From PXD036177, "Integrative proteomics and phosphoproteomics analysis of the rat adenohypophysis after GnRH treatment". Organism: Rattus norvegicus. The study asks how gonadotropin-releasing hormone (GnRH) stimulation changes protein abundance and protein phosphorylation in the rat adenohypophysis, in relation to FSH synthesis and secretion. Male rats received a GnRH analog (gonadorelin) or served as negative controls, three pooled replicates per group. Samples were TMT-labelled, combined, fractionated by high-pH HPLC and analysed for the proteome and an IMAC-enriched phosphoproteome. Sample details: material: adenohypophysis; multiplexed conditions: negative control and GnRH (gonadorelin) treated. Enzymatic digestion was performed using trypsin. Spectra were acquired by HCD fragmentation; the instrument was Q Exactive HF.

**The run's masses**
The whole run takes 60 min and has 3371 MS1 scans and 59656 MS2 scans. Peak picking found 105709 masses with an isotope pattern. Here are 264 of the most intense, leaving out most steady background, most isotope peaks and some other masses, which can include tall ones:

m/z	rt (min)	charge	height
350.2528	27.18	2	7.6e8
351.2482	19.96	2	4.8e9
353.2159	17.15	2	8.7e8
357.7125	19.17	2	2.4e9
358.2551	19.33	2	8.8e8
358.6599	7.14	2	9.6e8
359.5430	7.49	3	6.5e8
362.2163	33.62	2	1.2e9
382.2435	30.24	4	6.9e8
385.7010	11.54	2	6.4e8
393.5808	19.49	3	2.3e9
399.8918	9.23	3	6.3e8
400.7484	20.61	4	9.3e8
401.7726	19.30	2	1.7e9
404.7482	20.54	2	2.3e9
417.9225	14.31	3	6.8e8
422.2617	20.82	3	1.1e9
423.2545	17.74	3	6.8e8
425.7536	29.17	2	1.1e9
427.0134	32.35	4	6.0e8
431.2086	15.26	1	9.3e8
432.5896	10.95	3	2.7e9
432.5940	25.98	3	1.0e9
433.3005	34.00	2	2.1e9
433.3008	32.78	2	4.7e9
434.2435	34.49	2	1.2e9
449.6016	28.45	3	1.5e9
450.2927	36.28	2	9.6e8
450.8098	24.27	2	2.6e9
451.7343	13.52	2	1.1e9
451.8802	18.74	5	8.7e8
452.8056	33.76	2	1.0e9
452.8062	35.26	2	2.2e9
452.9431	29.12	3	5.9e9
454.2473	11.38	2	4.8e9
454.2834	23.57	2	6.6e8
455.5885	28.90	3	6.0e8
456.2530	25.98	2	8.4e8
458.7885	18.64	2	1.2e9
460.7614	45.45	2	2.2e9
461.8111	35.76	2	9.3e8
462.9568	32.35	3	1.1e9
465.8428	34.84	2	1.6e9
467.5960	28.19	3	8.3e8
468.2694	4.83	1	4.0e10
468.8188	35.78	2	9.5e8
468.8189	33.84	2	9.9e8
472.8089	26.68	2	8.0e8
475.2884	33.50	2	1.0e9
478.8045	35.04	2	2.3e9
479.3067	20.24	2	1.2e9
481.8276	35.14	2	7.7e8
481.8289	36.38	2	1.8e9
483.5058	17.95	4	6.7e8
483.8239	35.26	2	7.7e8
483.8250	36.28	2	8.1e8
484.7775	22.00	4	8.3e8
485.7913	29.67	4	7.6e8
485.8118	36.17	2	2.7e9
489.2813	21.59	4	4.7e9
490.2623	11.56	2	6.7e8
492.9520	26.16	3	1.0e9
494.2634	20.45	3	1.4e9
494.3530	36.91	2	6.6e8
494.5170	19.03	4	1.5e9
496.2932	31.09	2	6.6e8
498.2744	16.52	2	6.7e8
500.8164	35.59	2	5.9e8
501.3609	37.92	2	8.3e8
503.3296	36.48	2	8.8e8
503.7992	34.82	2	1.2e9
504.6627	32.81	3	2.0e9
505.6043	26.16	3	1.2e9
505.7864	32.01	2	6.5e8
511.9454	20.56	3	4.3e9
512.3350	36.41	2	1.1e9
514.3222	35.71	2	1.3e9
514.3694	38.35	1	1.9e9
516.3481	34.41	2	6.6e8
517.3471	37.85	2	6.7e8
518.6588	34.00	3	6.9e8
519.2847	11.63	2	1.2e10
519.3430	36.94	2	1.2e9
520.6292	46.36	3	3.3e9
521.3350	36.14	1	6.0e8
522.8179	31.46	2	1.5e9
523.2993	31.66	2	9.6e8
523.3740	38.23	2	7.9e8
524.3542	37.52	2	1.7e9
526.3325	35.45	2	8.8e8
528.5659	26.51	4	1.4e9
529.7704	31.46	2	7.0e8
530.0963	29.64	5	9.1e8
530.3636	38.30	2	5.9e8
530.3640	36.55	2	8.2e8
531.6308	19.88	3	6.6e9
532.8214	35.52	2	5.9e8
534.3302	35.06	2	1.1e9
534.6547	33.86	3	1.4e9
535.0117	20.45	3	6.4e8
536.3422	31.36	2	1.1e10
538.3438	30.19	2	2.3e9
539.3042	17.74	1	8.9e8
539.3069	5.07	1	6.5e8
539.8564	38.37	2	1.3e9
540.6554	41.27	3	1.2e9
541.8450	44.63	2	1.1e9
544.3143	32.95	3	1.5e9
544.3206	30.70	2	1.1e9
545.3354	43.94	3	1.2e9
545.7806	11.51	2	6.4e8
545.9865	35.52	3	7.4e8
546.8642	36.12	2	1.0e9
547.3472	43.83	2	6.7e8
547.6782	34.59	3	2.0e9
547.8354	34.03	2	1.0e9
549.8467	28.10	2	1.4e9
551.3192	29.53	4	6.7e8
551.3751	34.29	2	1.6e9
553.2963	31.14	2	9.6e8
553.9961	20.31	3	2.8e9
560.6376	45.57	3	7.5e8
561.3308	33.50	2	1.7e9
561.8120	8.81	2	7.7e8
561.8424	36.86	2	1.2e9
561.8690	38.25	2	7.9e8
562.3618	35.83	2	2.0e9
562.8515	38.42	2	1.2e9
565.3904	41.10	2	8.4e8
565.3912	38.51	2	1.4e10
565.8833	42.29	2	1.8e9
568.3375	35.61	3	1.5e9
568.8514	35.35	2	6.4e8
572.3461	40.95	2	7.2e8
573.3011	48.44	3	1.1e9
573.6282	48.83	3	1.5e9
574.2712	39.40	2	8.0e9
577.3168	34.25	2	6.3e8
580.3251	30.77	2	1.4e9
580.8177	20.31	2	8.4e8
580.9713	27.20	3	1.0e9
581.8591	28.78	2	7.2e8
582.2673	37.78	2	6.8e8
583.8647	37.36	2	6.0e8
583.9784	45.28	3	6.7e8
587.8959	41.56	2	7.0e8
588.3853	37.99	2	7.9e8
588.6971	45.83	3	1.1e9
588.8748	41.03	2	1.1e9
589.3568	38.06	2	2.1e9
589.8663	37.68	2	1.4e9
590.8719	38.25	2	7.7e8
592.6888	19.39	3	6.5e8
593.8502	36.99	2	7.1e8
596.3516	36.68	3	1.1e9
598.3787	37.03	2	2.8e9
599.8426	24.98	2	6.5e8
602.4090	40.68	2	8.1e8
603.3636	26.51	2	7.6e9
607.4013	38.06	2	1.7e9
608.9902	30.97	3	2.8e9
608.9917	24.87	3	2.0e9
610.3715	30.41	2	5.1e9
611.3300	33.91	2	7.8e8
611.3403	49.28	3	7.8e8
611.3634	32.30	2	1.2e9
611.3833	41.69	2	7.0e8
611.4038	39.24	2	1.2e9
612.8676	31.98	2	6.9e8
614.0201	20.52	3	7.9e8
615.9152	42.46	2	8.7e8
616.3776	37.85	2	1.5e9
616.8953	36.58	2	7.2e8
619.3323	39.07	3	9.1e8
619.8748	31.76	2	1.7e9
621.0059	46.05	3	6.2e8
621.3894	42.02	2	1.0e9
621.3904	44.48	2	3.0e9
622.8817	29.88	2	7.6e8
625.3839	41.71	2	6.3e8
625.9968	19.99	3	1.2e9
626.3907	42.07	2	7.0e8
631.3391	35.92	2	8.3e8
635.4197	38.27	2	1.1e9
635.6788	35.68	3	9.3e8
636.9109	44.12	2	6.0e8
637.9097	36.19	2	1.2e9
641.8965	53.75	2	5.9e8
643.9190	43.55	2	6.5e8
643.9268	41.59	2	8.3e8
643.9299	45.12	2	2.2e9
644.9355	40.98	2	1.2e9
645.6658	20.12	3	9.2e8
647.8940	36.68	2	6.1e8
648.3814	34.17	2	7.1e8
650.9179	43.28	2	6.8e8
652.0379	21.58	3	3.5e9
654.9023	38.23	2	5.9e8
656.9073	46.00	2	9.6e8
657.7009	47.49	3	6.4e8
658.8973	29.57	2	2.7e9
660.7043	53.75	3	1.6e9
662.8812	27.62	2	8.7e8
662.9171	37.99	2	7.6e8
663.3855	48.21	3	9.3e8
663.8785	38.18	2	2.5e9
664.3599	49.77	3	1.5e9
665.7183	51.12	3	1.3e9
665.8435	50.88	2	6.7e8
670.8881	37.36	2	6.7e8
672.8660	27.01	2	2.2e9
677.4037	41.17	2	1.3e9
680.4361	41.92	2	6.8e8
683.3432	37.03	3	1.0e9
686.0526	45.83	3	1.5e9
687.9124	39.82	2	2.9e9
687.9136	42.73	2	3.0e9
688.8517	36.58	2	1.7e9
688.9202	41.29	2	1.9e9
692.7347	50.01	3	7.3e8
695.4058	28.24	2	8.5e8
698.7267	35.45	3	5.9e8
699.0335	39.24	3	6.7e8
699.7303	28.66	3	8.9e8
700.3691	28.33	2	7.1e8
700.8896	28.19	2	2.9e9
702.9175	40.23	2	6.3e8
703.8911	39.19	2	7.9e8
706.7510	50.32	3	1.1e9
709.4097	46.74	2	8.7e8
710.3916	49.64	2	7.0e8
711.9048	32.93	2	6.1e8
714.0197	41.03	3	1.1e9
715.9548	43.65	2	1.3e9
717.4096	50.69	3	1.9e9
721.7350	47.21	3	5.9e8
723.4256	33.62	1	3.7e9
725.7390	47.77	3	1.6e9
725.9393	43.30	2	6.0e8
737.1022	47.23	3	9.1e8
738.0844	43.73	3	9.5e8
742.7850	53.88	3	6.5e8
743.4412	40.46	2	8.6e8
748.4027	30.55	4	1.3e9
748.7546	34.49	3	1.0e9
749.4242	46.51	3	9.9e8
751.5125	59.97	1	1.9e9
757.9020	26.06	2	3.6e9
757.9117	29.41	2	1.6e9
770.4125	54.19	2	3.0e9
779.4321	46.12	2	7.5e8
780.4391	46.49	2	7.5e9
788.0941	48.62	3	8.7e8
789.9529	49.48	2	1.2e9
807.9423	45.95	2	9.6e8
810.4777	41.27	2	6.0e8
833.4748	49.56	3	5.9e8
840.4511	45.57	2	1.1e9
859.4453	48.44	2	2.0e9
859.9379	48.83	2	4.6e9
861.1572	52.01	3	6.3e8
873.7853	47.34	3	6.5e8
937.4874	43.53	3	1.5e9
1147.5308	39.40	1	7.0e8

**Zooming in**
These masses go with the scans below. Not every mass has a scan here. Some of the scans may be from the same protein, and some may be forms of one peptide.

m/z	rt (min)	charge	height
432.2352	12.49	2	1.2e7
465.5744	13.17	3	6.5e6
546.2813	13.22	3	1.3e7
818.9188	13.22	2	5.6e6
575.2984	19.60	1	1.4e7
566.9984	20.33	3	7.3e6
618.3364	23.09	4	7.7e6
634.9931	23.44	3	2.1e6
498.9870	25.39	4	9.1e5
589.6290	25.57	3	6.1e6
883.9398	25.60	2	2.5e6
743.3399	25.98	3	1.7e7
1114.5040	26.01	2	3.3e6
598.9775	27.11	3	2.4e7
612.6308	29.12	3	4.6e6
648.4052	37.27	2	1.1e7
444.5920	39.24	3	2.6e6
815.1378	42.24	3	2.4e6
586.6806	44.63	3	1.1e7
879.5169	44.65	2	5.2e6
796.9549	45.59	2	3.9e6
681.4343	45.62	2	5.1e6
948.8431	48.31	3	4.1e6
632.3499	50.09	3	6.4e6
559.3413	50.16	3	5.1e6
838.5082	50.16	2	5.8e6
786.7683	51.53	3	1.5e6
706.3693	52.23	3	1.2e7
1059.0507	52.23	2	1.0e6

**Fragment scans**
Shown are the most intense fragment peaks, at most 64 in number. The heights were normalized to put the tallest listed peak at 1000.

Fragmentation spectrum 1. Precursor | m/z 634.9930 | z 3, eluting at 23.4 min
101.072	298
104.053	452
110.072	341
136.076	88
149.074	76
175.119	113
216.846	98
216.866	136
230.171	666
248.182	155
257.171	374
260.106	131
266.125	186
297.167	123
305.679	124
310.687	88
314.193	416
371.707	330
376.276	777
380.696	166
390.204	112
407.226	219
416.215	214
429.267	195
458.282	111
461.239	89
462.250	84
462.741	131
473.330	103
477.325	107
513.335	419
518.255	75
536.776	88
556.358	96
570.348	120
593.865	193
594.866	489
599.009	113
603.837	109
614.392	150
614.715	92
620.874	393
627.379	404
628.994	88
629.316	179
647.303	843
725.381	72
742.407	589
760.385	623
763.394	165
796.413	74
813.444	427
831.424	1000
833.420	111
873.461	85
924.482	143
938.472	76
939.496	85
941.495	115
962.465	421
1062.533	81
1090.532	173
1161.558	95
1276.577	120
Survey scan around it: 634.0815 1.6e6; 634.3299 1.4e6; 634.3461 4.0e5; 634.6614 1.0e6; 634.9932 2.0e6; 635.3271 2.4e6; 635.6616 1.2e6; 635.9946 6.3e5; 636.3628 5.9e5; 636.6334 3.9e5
Fragment ions:
376.276 y1
513.335 y2
257.171 y2^2
627.379 y3
314.193 y3^2
742.407 y4
371.707 y4^2
813.444 y5
407.226 y5^2
941.495 y6
536.776 y7^2
390.204 b1
461.239 b2
518.255 b3
647.303 b4
760.385 b5
831.424 b6
962.465 b7
1090.532 b8
1161.558 b9
1276.577 b10
305.679 y3-NH3^2
725.381 y4-NH3
796.413 y5-NH3
924.482 y6-NH3
462.741 y6-NH3^2
1062.533 a8
628.994 prec-H2O^3
629.316 prec-NH3^3
260.106 internal MQ
101.072 imm. Q
104.053 imm. M
110.072 imm. H
230.171 intact tag
Candidate sequences:
* [TMT6plex]-C[Carbamidomethyl]AGEIAMQAN[Deamidated]NHK[TMT6plex] | 90%
* [TMT6plex]-C[Carbamidomethyl]AGEIAMQANN[Deamidated]HK[TMT6plex] | 5%

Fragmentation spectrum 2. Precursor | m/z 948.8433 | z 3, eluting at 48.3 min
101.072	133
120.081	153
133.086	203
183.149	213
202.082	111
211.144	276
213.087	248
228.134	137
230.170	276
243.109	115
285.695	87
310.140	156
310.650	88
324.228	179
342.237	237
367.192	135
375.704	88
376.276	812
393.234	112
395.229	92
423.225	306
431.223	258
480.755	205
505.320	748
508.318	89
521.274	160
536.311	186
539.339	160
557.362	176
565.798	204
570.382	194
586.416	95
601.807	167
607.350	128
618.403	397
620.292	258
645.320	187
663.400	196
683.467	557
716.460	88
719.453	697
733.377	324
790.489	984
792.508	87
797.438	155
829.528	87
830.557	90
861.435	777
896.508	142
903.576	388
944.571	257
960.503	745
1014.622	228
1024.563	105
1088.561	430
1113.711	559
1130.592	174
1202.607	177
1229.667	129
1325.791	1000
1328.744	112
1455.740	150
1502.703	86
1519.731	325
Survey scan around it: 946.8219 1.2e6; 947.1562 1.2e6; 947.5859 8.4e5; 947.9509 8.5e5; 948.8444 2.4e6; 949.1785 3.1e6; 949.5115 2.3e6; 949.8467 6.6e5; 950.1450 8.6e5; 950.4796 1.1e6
Fragment ions:
376.276 y1
505.320 y2
618.403 y3
719.453 y4
790.489 y5
903.576 y6
1113.711 y8
557.362 y8^2
1325.791 y10
663.400 y10^2
620.292 b3
733.377 b4
861.435 b5
960.503 b6
1088.561 b7
1202.607 b8
1519.731 b11
797.438 b5-CH4SO
896.508 b6-CH4SO
1024.563 b7-CH4SO
1455.740 b11-CH4SO
1502.703 b11-NH3
183.149 internal PL-CO
202.082 internal NS
211.144 internal PL
213.087 internal PD
228.134 internal QV
243.109 internal QN
310.140 internal PDP
324.228 internal PLL
423.225 internal PDPL
536.311 internal PDPLL
607.350 internal PDPLLA
101.072 imm. Q
230.170 intact tag
Candidate sequences:
* [TMT6plex]-DQM[Oxidation]LQVQNSTEPDPLLATLEK[TMT6plex] | 99%

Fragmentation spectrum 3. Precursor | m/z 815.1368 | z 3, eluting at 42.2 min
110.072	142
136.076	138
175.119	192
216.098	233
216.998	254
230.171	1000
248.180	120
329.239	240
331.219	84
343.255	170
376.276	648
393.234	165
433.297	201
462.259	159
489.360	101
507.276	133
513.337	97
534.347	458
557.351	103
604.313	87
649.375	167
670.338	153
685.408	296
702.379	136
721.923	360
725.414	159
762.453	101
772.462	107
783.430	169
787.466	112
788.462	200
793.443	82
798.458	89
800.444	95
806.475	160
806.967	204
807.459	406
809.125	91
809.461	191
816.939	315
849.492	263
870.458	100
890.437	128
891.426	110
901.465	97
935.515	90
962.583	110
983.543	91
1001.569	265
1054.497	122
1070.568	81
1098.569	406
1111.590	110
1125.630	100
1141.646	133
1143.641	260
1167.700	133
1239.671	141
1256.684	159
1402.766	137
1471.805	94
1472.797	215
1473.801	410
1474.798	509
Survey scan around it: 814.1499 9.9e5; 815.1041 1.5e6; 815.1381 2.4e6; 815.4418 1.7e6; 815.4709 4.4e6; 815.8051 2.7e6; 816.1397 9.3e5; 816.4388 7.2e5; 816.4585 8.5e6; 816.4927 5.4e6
Fragment ions:
175.119 y1
462.259 y4
1001.569 y9
901.465 b6
721.923 b9^2
557.351 y5-H2O
800.444 y7-NH3
983.543 y9-H2O
809.125 prec-H2O^3
809.461 prec-NH3^3
230.171 intact tag
Candidate sequences:
* [TMT6plex]-NQATQEIAK[TMT6plex]PSELLTSVR | 30%
* [TMT6plex]-LHLPPALSAPGSDRSGGPAGK[TMT6plex] | 10%
* something unlisted | 60%

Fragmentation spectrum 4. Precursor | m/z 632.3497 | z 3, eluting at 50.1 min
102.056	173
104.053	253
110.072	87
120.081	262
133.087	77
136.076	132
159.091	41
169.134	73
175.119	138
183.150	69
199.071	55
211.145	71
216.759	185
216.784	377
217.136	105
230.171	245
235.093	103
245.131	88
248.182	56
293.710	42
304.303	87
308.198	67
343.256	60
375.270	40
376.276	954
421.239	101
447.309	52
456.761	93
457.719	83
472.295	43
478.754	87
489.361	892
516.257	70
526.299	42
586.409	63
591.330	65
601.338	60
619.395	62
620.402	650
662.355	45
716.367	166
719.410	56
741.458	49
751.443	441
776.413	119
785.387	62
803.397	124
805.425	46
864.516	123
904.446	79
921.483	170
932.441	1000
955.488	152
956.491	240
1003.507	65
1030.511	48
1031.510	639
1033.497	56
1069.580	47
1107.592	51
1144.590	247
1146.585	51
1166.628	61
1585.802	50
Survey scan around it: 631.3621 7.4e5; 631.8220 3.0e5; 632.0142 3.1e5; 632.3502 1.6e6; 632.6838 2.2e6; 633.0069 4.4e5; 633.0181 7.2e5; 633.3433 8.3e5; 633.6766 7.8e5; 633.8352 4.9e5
Fragment ions:
376.276 y1
489.361 y2
620.402 y3
751.443 y4
864.516 y5
343.256 b1
472.295 b2
601.338 b3
716.367 b4
803.397 b5
932.441 b6
1031.510 b7
1144.590 b8
785.387 b5-H2O
904.446 a6
217.136 internal LM-CO
245.131 internal LM
102.056 imm. E
104.053 imm. M
230.171 intact tag
Candidate sequences:
* [TMT6plex]-IEEDSEVLMMIK[TMT6plex] | 99%

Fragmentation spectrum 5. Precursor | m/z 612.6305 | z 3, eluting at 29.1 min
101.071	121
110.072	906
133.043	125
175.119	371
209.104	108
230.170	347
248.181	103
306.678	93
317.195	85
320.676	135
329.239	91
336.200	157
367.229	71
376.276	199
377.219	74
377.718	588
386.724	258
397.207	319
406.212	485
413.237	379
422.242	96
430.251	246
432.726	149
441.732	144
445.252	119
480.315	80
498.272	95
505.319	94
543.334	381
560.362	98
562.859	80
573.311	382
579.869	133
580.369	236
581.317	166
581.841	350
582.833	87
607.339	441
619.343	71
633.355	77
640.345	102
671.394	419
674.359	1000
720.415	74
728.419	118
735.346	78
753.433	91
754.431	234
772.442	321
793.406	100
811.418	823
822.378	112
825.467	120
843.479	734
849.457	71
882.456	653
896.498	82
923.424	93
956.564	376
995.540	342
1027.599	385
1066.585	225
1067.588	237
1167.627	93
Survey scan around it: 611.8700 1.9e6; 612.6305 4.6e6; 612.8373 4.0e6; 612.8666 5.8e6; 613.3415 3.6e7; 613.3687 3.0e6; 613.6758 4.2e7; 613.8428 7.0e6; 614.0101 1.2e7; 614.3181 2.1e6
Fragment ions:
175.119 y1
735.346 y6
822.378 y7
923.424 y8
367.229 b1
480.315 b2
640.345 b3
320.676 b3^2
753.433 b4
377.219 b4^2
110.072 imm. H
133.043 imm. C(cam)
230.170 intact tag
Candidate sequences:
* [TMT6plex]-HLC[Carbamidomethyl]LC[Carbamidomethyl]TSC[Carbamidomethyl]ADTLR | 90%

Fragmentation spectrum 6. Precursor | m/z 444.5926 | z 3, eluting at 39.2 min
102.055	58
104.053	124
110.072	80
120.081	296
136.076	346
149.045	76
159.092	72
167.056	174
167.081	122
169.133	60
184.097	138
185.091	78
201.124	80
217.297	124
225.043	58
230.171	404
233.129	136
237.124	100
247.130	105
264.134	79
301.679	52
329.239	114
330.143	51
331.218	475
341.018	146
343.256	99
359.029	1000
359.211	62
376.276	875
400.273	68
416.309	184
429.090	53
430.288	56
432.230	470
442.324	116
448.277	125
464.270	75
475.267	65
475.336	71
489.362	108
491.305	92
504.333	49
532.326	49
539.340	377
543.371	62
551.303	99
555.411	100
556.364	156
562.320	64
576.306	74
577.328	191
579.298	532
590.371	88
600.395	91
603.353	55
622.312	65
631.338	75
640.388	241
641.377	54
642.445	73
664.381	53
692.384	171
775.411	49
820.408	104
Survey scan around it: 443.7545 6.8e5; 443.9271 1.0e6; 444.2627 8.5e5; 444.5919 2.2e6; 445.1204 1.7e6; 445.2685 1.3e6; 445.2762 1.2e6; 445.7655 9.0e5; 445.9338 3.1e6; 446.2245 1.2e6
Fragment ions:
376.276 y1
539.340 y2
359.211 b1
579.298 b3
775.411 b5-H2O
331.218 a1
551.303 a3
102.055 imm. E
136.076 imm. Y
230.171 intact tag
Candidate sequences:
* [TMT6plex]-EGYTIYK[TMT6plex] | 60%
* [TMT6plex]-EGYITYK[TMT6plex] | 25%
* something unlisted | 15%

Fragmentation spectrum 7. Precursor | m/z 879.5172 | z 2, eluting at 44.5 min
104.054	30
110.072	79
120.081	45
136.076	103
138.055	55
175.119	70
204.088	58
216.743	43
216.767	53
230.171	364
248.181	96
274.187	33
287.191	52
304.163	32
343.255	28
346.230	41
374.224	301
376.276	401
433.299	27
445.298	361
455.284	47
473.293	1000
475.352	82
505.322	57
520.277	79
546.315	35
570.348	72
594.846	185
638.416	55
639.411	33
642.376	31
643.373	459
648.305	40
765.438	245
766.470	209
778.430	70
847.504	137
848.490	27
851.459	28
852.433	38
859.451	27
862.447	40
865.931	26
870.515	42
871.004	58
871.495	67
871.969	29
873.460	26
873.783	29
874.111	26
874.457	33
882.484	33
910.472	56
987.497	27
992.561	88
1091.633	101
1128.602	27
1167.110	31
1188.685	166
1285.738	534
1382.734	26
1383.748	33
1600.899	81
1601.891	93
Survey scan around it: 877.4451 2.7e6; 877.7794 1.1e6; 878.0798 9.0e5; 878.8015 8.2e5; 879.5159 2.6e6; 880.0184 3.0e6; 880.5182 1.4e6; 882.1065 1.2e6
Fragment ions:
376.276 y1
638.416 y3
766.470 y4
1091.633 y7
546.315 y7^2
1188.685 y8
594.846 y8^2
1285.738 y9
643.373 y9^2
287.191 b1
374.224 b2
473.293 b3
570.348 b4
992.561 b8
455.284 b3-H2O
346.230 a2
445.298 a3
870.515 prec-H2O^2
871.004 prec-NH3^2
520.277 internal PPPLD
136.076 imm. Y
230.171 intact tag
Candidate sequences:
* [TMT6plex]-GSVPPPLDQYVK[TMT6plex] | 99%

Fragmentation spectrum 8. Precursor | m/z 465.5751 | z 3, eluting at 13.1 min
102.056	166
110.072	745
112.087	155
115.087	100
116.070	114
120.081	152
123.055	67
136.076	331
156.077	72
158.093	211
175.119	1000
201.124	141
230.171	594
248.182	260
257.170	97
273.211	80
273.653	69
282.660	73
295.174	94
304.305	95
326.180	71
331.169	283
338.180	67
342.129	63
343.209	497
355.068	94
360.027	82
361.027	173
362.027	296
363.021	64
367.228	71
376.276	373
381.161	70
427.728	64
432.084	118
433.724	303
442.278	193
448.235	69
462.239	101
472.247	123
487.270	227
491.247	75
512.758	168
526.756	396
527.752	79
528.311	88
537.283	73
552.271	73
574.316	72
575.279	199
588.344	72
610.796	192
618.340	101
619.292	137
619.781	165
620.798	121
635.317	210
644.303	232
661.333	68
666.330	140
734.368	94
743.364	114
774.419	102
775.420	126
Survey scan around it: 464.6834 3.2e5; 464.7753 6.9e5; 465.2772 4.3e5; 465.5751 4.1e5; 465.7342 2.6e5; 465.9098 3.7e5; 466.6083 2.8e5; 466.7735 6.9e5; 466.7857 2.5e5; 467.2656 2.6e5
Fragment ions:
175.119 y1
343.209 y3
472.247 y4
635.317 y5
273.653 b2^2
661.333 b3
331.169 b3^2
462.239 b5^2
526.756 b6^2
575.279 b7^2
610.796 b8^2
158.093 y1-NH3
326.180 y3-NH3
644.303 b3-NH3
743.364 b4-NH3
102.056 imm. E
112.087 imm. R-NH3
136.076 imm. Y
230.171 intact tag
Candidate sequences:
* [TMT6plex]-C[Carbamidomethyl]RDVYEPAR | 99%

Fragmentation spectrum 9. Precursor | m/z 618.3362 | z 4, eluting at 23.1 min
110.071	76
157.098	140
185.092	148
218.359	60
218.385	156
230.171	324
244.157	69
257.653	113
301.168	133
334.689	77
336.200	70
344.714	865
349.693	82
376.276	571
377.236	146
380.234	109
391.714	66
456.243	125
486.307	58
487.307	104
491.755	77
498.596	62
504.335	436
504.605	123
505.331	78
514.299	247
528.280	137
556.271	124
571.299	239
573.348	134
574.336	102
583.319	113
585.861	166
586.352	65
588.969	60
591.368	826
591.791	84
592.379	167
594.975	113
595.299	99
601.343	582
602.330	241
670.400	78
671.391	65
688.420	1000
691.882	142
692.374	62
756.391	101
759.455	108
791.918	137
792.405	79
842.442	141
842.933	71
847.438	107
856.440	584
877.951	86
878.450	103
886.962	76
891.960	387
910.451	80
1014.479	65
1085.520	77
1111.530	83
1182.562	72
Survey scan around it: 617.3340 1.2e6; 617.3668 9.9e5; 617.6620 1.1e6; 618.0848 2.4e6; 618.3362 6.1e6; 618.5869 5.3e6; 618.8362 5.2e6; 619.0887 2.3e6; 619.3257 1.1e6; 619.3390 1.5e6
Fragment ions:
376.276 y1
504.335 y2
591.368 y3
688.420 y4
344.714 y4^2
759.455 y5
380.234 y5^2
377.236 b1
514.299 b2
257.653 b2^2
301.168 b3^2
349.693 b4^2
910.451 b6
691.882 b8^2
756.391 b9^2
504.605 b9^3
791.918 b10^2
528.280 b10^3
856.440 b11^2
571.299 b11^3
891.960 b12^2
594.975 b12^3
487.307 y2-NH3
244.157 y2-NH3^2
574.336 y3-NH3
670.400 y4-H2O
671.391 y4-NH3
336.200 y4-NH3^2
583.319 b3-H2O
847.438 b11-H2O^2
486.307 a2
157.098 internal SP-CO
185.092 internal SP
110.071 imm. H
230.171 intact tag
Candidate sequences:
* [TMT6plex]-FHSPPDK[TMT6plex]DEAEAPSQK[TMT6plex] | 99%

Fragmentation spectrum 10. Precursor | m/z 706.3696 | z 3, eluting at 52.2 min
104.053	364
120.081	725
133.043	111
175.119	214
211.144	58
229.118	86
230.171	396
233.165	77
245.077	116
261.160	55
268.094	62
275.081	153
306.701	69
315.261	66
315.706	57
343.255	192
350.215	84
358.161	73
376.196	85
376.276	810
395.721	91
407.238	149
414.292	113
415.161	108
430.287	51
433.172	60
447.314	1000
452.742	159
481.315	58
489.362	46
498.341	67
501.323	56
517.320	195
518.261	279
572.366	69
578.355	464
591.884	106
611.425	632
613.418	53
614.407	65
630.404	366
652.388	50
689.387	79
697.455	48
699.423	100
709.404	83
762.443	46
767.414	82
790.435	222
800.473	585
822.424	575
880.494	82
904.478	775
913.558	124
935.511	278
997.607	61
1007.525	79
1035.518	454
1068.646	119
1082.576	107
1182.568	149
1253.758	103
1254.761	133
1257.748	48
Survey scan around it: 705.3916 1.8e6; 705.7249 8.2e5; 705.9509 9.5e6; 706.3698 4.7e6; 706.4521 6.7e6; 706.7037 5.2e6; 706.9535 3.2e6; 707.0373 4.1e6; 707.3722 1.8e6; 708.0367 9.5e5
Fragment ions:
376.276 y1
447.314 y2
578.355 y3
822.424 y5
935.511 y6
1082.576 y7
430.287 b2
517.320 b3
630.404 b4
790.435 b5
904.478 b6
1035.518 b7
689.387 y4-H2O
762.443 a5
1007.525 a7
229.118 internal LD
233.165 internal FL-CO
245.077 internal DE
261.160 internal FL
275.081 internal C[Carbamidomethyl]N
358.161 internal LDE
104.053 imm. M
120.081 imm. F
133.043 imm. C(cam)
230.171 intact tag
Candidate sequences:
* [TMT6plex]-SLSLC[Carbamidomethyl]NMFLDEMAK[TMT6plex] | 98%
Likely also present: [TMT6plex]-LASALDLPLLR [z=2] - y1 175.119, b2 414.292, y4 498.341, b3 501.323, y5 611.425, b6 800.473, b7 913.558, y9 997.607, y10 1068.646

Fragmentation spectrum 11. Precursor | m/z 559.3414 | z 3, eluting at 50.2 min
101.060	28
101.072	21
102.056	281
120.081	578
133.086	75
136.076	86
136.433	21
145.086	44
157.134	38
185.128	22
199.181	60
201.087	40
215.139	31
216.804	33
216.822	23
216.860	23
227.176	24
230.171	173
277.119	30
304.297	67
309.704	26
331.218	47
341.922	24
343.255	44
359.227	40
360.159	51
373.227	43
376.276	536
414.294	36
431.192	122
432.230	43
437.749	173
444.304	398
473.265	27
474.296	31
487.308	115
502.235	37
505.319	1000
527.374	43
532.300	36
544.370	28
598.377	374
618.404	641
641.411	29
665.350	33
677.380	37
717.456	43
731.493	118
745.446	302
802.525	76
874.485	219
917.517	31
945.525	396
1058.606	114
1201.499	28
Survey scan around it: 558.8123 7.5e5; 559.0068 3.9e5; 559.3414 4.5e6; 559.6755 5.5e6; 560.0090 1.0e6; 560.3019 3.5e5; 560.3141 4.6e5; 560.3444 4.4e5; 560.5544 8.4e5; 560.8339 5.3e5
Fragment ions:
376.276 y1
505.319 y2
618.404 y3
309.704 y3^2
731.493 y4
802.525 y5
331.218 b1
444.304 b2
598.377 b4
745.446 b5
874.485 b6
945.525 b7
1058.606 b8
487.308 y2-H2O
157.134 internal AL-CO
185.128 internal AL
199.181 internal LI-CO
201.087 internal EA
227.176 internal LI
277.119 internal FE
431.192 internal PGFE
102.056 imm. E
120.081 imm. F
230.171 intact tag
Candidate sequences:
* [TMT6plex]-TIPGFEALIEK[TMT6plex] | 99%

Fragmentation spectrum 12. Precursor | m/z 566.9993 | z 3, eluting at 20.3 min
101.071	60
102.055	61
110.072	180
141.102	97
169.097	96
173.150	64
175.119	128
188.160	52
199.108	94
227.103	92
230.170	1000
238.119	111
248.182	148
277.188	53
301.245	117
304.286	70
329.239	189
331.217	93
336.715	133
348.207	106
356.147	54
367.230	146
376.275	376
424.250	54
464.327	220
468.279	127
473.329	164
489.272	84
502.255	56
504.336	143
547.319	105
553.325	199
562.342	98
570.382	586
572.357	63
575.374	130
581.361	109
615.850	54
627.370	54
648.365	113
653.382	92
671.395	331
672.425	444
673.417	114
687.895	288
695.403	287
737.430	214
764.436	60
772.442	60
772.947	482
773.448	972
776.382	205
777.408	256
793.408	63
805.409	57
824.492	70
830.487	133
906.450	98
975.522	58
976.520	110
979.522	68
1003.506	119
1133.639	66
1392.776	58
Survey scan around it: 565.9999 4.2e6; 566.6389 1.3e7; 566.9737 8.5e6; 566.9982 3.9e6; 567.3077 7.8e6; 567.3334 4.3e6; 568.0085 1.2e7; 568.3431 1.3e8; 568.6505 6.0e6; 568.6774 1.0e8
Fragment ions:
376.275 y1
504.336 y2
575.374 y3
672.425 y4
336.715 y4^2
331.217 b1
671.395 b5
653.382 b5-H2O
101.071 imm. Q
230.170 intact tag
Candidate sequences:
* [TMT6plex]-TPAATPASTPAQK[TMT6plex] | 99%

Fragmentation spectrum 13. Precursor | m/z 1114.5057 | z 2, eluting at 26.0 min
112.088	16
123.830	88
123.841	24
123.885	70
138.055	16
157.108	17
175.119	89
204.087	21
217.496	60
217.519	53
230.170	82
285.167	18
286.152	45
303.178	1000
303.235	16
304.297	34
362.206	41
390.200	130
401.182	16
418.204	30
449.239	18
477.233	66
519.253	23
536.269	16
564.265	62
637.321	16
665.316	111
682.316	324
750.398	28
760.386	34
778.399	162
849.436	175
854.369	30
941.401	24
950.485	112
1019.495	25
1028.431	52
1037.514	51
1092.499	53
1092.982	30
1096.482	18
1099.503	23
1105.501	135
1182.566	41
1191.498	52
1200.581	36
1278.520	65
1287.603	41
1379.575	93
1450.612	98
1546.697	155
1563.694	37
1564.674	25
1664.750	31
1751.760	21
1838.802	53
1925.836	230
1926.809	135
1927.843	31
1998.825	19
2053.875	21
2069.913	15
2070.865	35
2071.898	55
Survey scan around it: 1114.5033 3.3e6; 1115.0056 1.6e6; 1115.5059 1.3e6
Fragment ions:
175.119 y1
303.178 y2
418.204 y3
519.253 y4
682.316 y5
854.369 y7
941.401 y8
1028.431 y9
1191.498 y10
1278.520 y11
1379.575 y12
1450.612 y13
1563.694 y14
1664.750 y15
1751.760 y16
1838.802 y17
390.200 b1
477.233 b2
564.265 b3
665.316 b4
778.399 b5
849.436 b6
950.485 b7
1037.514 b8
1200.581 b9
1287.603 b10
1546.697 b13
1925.836 b16
2053.875 b17
157.108 y1-H2O
285.167 y2-H2O
286.152 y2-NH3
401.182 y3-NH3
760.386 b5-H2O
1019.495 b8-H2O
1182.566 b9-H2O
362.206 a1
449.239 a2
536.269 a3
637.321 a4
750.398 a5
1105.501 prec-H2O^2
112.088 imm. R-NH3
230.170 intact tag
Candidate sequences:
* [TMT6plex]-C[Carbamidomethyl]SSTLATSYSSGDYTDQR | 99%

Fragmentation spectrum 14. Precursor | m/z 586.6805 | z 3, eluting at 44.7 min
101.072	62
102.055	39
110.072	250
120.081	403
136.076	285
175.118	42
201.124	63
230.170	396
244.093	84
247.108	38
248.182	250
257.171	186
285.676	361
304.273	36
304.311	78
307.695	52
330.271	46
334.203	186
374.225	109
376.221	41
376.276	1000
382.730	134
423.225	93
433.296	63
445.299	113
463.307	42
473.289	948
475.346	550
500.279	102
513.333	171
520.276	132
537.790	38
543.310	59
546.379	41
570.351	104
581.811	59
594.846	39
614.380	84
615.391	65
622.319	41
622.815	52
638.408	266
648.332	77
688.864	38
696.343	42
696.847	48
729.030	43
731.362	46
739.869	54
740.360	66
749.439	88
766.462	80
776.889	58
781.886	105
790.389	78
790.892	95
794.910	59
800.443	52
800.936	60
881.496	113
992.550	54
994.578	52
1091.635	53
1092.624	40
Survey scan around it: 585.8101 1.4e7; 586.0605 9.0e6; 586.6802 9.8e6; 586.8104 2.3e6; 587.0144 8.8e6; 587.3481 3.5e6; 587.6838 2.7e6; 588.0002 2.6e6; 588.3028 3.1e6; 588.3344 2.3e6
The same neutral mass as scan 7, in a different charge state and at about the same time. Shared peaks include scan 7's b2, b3, b4, y1, y3, y4, y7 and y8^2.
Fragment ions:
376.276 y1
475.346 y2
638.408 y3
766.462 y4
881.496 y5
994.578 y6
1091.635 y7
594.846 y8^2
374.225 b2
473.289 b3
570.351 b4
749.439 y4-NH3
445.299 a3
244.093 internal DQ
423.225 internal PPLD
520.276 internal PPPLD
648.332 internal PPPLDQ
101.072 imm. Q
136.076 imm. Y
230.170 intact tag
Candidate sequences:
* [TMT6plex]-GSVPPPLDQYVK[TMT6plex] | 99%

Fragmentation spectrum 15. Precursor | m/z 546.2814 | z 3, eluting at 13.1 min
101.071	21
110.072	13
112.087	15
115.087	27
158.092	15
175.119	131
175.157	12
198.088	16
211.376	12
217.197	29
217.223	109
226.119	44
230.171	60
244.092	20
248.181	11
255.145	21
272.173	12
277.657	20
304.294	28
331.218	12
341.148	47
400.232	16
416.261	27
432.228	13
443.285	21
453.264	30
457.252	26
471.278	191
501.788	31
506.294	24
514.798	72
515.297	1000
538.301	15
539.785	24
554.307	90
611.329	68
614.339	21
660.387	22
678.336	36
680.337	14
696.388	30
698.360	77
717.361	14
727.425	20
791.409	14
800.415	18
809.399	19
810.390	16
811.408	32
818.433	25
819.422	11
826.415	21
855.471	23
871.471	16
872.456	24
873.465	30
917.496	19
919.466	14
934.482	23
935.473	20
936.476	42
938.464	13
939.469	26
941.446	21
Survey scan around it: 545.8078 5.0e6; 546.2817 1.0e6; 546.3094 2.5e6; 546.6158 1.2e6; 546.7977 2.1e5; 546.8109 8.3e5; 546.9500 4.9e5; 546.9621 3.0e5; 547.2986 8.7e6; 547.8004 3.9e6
Fragment ions:
175.119 y1
272.173 y2
400.232 y4
457.252 y5
554.307 y6
277.657 y6^2
611.329 y7
698.360 y8
826.415 y9
941.446 y10
471.278 b3
696.388 b5
939.469 b7
158.092 y1-NH3
255.145 y2-NH3
809.399 y9-NH3
453.264 b3-H2O
443.285 a3
226.119 internal GAP
341.148 internal PQD
101.071 imm. Q
112.087 imm. R-NH3
230.171 intact tag
Candidate sequences:
* [TMT6plex]-GPSPQDQSGPGGAPR | 99%

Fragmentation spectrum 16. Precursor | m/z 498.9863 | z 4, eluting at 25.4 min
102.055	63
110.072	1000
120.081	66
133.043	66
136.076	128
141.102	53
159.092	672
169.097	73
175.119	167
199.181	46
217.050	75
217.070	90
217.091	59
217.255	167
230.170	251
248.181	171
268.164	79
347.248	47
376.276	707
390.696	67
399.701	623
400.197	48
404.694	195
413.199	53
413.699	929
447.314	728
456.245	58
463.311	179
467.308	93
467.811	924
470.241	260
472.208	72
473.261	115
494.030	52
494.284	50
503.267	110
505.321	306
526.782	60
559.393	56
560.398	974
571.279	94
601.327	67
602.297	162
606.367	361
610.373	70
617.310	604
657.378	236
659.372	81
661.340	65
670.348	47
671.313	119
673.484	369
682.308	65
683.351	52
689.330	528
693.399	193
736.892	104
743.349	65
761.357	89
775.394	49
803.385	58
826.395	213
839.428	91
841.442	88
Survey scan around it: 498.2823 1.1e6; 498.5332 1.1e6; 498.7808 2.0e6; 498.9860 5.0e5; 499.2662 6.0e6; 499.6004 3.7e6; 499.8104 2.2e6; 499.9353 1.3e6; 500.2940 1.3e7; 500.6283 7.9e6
Fragment ions:
175.119 y1
472.208 y3
571.279 y4
670.348 y5
601.327 b3
761.357 b11^2
110.072 imm. H
120.081 imm. F
133.043 imm. C(cam)
136.076 imm. Y
230.170 intact tag
Candidate sequences:
* [TMT6plex]-AYHPGC[Carbamidomethyl]FTC[Carbamidomethyl]VVC[Carbamidomethyl]HR | 90%
Likely also present: [TMT6plex]-DASNWSTEK[TMT6plex] [z=3] - y1 376.276, b3 503.267, y2 505.321, y3 606.367, b4 617.310, y4 693.399, b5 803.385

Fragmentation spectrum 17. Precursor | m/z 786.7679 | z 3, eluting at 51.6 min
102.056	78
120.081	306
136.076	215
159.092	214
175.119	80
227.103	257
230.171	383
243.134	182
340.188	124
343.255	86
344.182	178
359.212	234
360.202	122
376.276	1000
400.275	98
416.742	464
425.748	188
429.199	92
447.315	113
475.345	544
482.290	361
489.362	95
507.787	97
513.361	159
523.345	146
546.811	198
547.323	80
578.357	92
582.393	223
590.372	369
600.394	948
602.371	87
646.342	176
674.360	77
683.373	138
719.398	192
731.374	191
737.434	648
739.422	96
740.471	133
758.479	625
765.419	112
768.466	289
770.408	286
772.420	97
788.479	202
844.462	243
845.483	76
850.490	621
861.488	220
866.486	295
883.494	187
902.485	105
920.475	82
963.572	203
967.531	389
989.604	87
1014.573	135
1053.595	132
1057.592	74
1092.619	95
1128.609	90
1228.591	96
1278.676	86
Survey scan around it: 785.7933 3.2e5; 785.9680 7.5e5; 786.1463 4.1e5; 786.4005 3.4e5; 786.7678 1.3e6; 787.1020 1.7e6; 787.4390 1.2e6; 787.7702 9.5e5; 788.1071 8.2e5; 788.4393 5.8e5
Fragment ions:
376.276 y1
475.345 y2
590.372 y3
737.434 y4
866.486 y5
967.531 y6
359.212 b1
850.490 b6
963.572 b7
1092.619 b8
1278.676 b10
719.398 b5-H2O
344.182 internal LTE
429.199 internal LEAD
102.056 imm. E
120.081 imm. F
230.171 intact tag
Candidate sequences:
* [TMT6plex]-EPPPSLLEADLTEFDVK[TMT6plex] | 99%

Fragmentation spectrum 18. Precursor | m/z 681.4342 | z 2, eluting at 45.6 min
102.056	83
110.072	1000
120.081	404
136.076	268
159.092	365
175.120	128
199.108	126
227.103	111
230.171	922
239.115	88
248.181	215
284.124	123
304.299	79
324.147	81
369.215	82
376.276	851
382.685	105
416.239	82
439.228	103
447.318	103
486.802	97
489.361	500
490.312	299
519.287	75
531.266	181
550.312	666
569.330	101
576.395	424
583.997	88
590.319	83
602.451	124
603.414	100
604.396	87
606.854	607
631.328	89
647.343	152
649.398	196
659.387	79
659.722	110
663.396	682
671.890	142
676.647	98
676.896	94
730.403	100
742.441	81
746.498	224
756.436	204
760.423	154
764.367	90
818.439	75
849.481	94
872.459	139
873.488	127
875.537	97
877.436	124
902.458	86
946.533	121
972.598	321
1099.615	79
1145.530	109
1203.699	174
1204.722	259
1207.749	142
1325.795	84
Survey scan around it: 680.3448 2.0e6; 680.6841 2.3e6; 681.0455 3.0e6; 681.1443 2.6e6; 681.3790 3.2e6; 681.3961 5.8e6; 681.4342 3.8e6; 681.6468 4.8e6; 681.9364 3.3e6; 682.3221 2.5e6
Fragment ions:
376.276 y1
489.361 y2
602.451 y3
519.287 b3
647.343 b4
760.423 b5
230.171 intact tag
Candidate sequences:
* [TMT6plex]-TGMQILLK[TMT6plex] | 90%

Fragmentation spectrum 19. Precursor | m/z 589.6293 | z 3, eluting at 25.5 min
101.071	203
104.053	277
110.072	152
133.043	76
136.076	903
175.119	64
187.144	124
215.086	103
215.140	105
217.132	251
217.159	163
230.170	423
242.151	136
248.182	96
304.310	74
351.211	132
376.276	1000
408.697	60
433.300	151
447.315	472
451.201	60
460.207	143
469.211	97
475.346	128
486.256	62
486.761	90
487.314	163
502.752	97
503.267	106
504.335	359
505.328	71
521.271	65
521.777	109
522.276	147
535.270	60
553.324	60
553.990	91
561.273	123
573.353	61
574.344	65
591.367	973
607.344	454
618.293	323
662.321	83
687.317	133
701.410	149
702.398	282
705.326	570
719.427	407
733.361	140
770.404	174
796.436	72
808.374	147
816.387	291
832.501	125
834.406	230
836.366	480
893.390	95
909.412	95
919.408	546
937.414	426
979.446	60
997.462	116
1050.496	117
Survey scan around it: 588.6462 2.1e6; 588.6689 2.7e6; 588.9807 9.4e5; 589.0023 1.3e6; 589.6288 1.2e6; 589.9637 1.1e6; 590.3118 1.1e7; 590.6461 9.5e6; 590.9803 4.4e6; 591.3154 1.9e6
Fragment ions:
376.276 y1
447.315 y2
607.344 y3
770.404 y4
561.273 b3
662.321 b4
733.361 b5
834.406 b6
997.462 b7
816.387 b6-H2O
133.043 imm. C(cam)
136.076 imm. Y
230.170 intact tag
Candidate sequences:
* [TMT6plex]-SEDTATYYC[Carbamidomethyl]AK[TMT6plex] | 99%
Likely also present: [TMT6plex]-GTDDSMTLQSQK[TMT6plex] [z=3] - b3 503.267, y2 504.335, y3 591.367, b4 618.293, b5 705.326, y4 719.427, b6 836.366, b7 937.414, b8 1050.496

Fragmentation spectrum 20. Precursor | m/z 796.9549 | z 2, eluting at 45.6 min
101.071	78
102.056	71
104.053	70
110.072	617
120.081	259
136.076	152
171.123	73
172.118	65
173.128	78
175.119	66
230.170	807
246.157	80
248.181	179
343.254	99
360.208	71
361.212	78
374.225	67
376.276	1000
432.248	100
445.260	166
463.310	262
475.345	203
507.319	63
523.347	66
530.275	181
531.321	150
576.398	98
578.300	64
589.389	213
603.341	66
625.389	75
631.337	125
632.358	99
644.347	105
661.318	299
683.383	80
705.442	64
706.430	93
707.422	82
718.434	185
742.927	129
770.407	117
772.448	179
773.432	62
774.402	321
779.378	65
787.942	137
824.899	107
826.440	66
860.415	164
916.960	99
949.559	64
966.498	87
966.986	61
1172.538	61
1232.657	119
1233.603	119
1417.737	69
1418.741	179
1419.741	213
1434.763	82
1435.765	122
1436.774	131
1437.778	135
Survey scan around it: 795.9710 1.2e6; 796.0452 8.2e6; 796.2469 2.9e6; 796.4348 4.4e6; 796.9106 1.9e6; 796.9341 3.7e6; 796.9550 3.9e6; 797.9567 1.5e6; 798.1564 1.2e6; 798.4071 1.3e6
Fragment ions:
376.276 y1
507.319 y2
949.559 y6
343.254 b1
644.347 b4
860.415 b6
787.942 prec-H2O^2
102.056 imm. E
104.053 imm. M
230.170 intact tag
Candidate sequences:
* [TMT6plex]-LGEDESLLMK[TMT6plex] | 99%

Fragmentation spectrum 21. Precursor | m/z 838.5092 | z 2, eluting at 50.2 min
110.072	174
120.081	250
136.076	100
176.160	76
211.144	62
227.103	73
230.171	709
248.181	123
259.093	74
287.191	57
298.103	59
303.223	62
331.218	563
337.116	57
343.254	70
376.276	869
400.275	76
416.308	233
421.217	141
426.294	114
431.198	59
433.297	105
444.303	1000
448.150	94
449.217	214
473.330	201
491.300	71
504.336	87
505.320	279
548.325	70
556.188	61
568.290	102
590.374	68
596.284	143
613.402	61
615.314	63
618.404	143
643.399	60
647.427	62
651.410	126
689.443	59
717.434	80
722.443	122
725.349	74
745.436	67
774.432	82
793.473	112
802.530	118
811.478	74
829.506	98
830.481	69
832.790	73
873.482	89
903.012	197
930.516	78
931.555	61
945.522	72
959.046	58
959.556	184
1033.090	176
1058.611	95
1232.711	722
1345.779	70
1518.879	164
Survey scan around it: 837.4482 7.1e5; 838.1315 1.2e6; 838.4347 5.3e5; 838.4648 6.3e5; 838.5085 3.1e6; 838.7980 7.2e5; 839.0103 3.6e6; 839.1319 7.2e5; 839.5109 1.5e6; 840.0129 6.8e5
The same neutral mass as scan 11, at another charge and at about the same time. Shared peaks include that scan's b1, b2, b7, b8, y1, y2, y3 and y5.
Fragment ions:
376.276 y1
505.320 y2
618.404 y3
802.530 y5
1232.711 y9
331.218 b1
444.303 b2
945.522 b7
1058.611 b8
426.294 b2-H2O
303.223 a1
416.308 a2
829.506 prec-H2O^2
211.144 internal IP
615.314 internal PGFEAL
120.081 imm. F
230.171 intact tag
Candidate sequences:
* [TMT6plex]-TIPGFEALIEK[TMT6plex] | 99%

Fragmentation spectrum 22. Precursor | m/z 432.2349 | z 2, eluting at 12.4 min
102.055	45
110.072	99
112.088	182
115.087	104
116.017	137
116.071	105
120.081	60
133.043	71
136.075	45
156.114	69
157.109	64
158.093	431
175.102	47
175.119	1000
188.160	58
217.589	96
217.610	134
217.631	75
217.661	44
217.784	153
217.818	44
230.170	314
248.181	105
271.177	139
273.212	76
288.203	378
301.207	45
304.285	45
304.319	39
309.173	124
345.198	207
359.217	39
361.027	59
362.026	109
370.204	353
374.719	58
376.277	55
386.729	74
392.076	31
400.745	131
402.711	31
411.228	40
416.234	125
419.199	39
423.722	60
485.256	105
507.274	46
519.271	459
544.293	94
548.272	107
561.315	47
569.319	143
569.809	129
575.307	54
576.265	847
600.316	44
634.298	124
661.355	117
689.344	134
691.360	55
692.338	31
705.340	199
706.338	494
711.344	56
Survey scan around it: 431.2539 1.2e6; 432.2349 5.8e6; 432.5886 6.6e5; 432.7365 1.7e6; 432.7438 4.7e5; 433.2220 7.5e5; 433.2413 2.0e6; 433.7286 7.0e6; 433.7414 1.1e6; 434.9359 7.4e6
Fragment ions: -
Candidate sequences: no confident match

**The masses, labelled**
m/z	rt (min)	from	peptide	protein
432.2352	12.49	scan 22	unknown	-
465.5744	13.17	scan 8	[TMT6plex]-C[Carbamidomethyl]RDVYEPAR	Adprs
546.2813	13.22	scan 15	[TMT6plex]-GPSPQDQSGPGGAPR	Clptm1
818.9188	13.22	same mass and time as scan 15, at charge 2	[TMT6plex]-GPSPQDQSGPGGAPR	Clptm1
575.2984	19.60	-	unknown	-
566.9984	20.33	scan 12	[TMT6plex]-TPAATPASTPAQK[TMT6plex]	Xrcc1
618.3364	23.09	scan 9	[TMT6plex]-FHSPPDK[TMT6plex]DEAEAPSQK[TMT6plex]	Xrcc1
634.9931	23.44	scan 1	[TMT6plex]-C[Carbamidomethyl]AGEIAMQAN[Deamidated]NHK[TMT6plex] (site uncertain)	Pcsk1
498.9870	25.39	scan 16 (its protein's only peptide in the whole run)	[TMT6plex]-AYHPGC[Carbamidomethyl]FTC[Carbamidomethyl]VVC[Carbamidomethyl]HR	Trip6 (rests on one peptide)
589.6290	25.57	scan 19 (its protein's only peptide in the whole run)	[TMT6plex]-SEDTATYYC[Carbamidomethyl]AK[TMT6plex]	Ighg (rests on one peptide)
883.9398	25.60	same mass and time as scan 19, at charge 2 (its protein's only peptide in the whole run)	[TMT6plex]-SEDTATYYC[Carbamidomethyl]AK[TMT6plex]	Ighg (rests on one peptide)
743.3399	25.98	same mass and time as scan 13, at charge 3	[TMT6plex]-C[Carbamidomethyl]SSTLATSYSSGDYTDQR	Pcsk1
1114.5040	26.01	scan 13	[TMT6plex]-C[Carbamidomethyl]SSTLATSYSSGDYTDQR	Pcsk1
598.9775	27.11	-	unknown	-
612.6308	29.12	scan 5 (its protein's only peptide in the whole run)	[TMT6plex]-HLC[Carbamidomethyl]LC[Carbamidomethyl]TSC[Carbamidomethyl]ADTLR	Mgrn1 (rests on one peptide)
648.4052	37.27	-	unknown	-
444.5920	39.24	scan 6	[TMT6plex]-EGYTIYK[TMT6plex] (uncertain)	Cluh, if the peptide is right
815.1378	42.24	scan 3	[TMT6plex]-NQATQEIAK[TMT6plex]PSELLTSVR (only a guess)	Nckap1, if the peptide is right
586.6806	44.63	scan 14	[TMT6plex]-GSVPPPLDQYVK[TMT6plex]	Clptm1
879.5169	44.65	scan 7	[TMT6plex]-GSVPPPLDQYVK[TMT6plex]	Clptm1
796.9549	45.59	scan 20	[TMT6plex]-LGEDESLLMK[TMT6plex]	Ppp6r3
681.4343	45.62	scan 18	[TMT6plex]-TGMQILLK[TMT6plex]	Cluh
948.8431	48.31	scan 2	[TMT6plex]-DQM[Oxidation]LQVQNSTEPDPLLATLEK[TMT6plex]	Ppp6r3
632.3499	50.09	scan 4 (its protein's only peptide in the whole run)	[TMT6plex]-IEEDSEVLMMIK[TMT6plex]	Cuta (rests on one peptide)
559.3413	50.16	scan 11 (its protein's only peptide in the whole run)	[TMT6plex]-TIPGFEALIEK[TMT6plex]	Mtmr1 (rests on one peptide)
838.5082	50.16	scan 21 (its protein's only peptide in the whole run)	[TMT6plex]-TIPGFEALIEK[TMT6plex]	Mtmr1 (rests on one peptide)
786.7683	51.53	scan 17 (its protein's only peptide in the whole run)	[TMT6plex]-EPPPSLLEADLTEFDVK[TMT6plex]	Pnpla7 (rests on one peptide)
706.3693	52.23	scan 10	[TMT6plex]-SLSLC[Carbamidomethyl]NMFLDEMAK[TMT6plex]	Nckap1
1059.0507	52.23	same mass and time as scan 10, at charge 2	[TMT6plex]-SLSLC[Carbamidomethyl]NMFLDEMAK[TMT6plex]	Nckap1

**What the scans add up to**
- Scans 1 and 13: 2 peptides of Neuroendocrine convertase 1 (Pcsk1, P28840). These scans cover residues 212-224 and 347-364 of its 752 residues.
- Scans 2 and 20: 2 peptides of Protein phosphatase 6, regulatory subunit 3 (Ppp6r3, A0ABK0LZ23). These scans cover residues 96-105 and 224-244 of its 879 residues.
- Scans 7, 14 and 15: 2 peptides of CLPTM1 regulator of GABA type A receptor forward trafficking (Clptm1, A0ABK0M049). These scans cover residues 96-110 and 276-287 of its 684 residues.
- Scans 9 and 12: 2 peptides of DNA repair protein XRCC1 (Xrcc1, Q9ESZ0). These scans cover residues 151-166 and 281-293 of its 631 residues.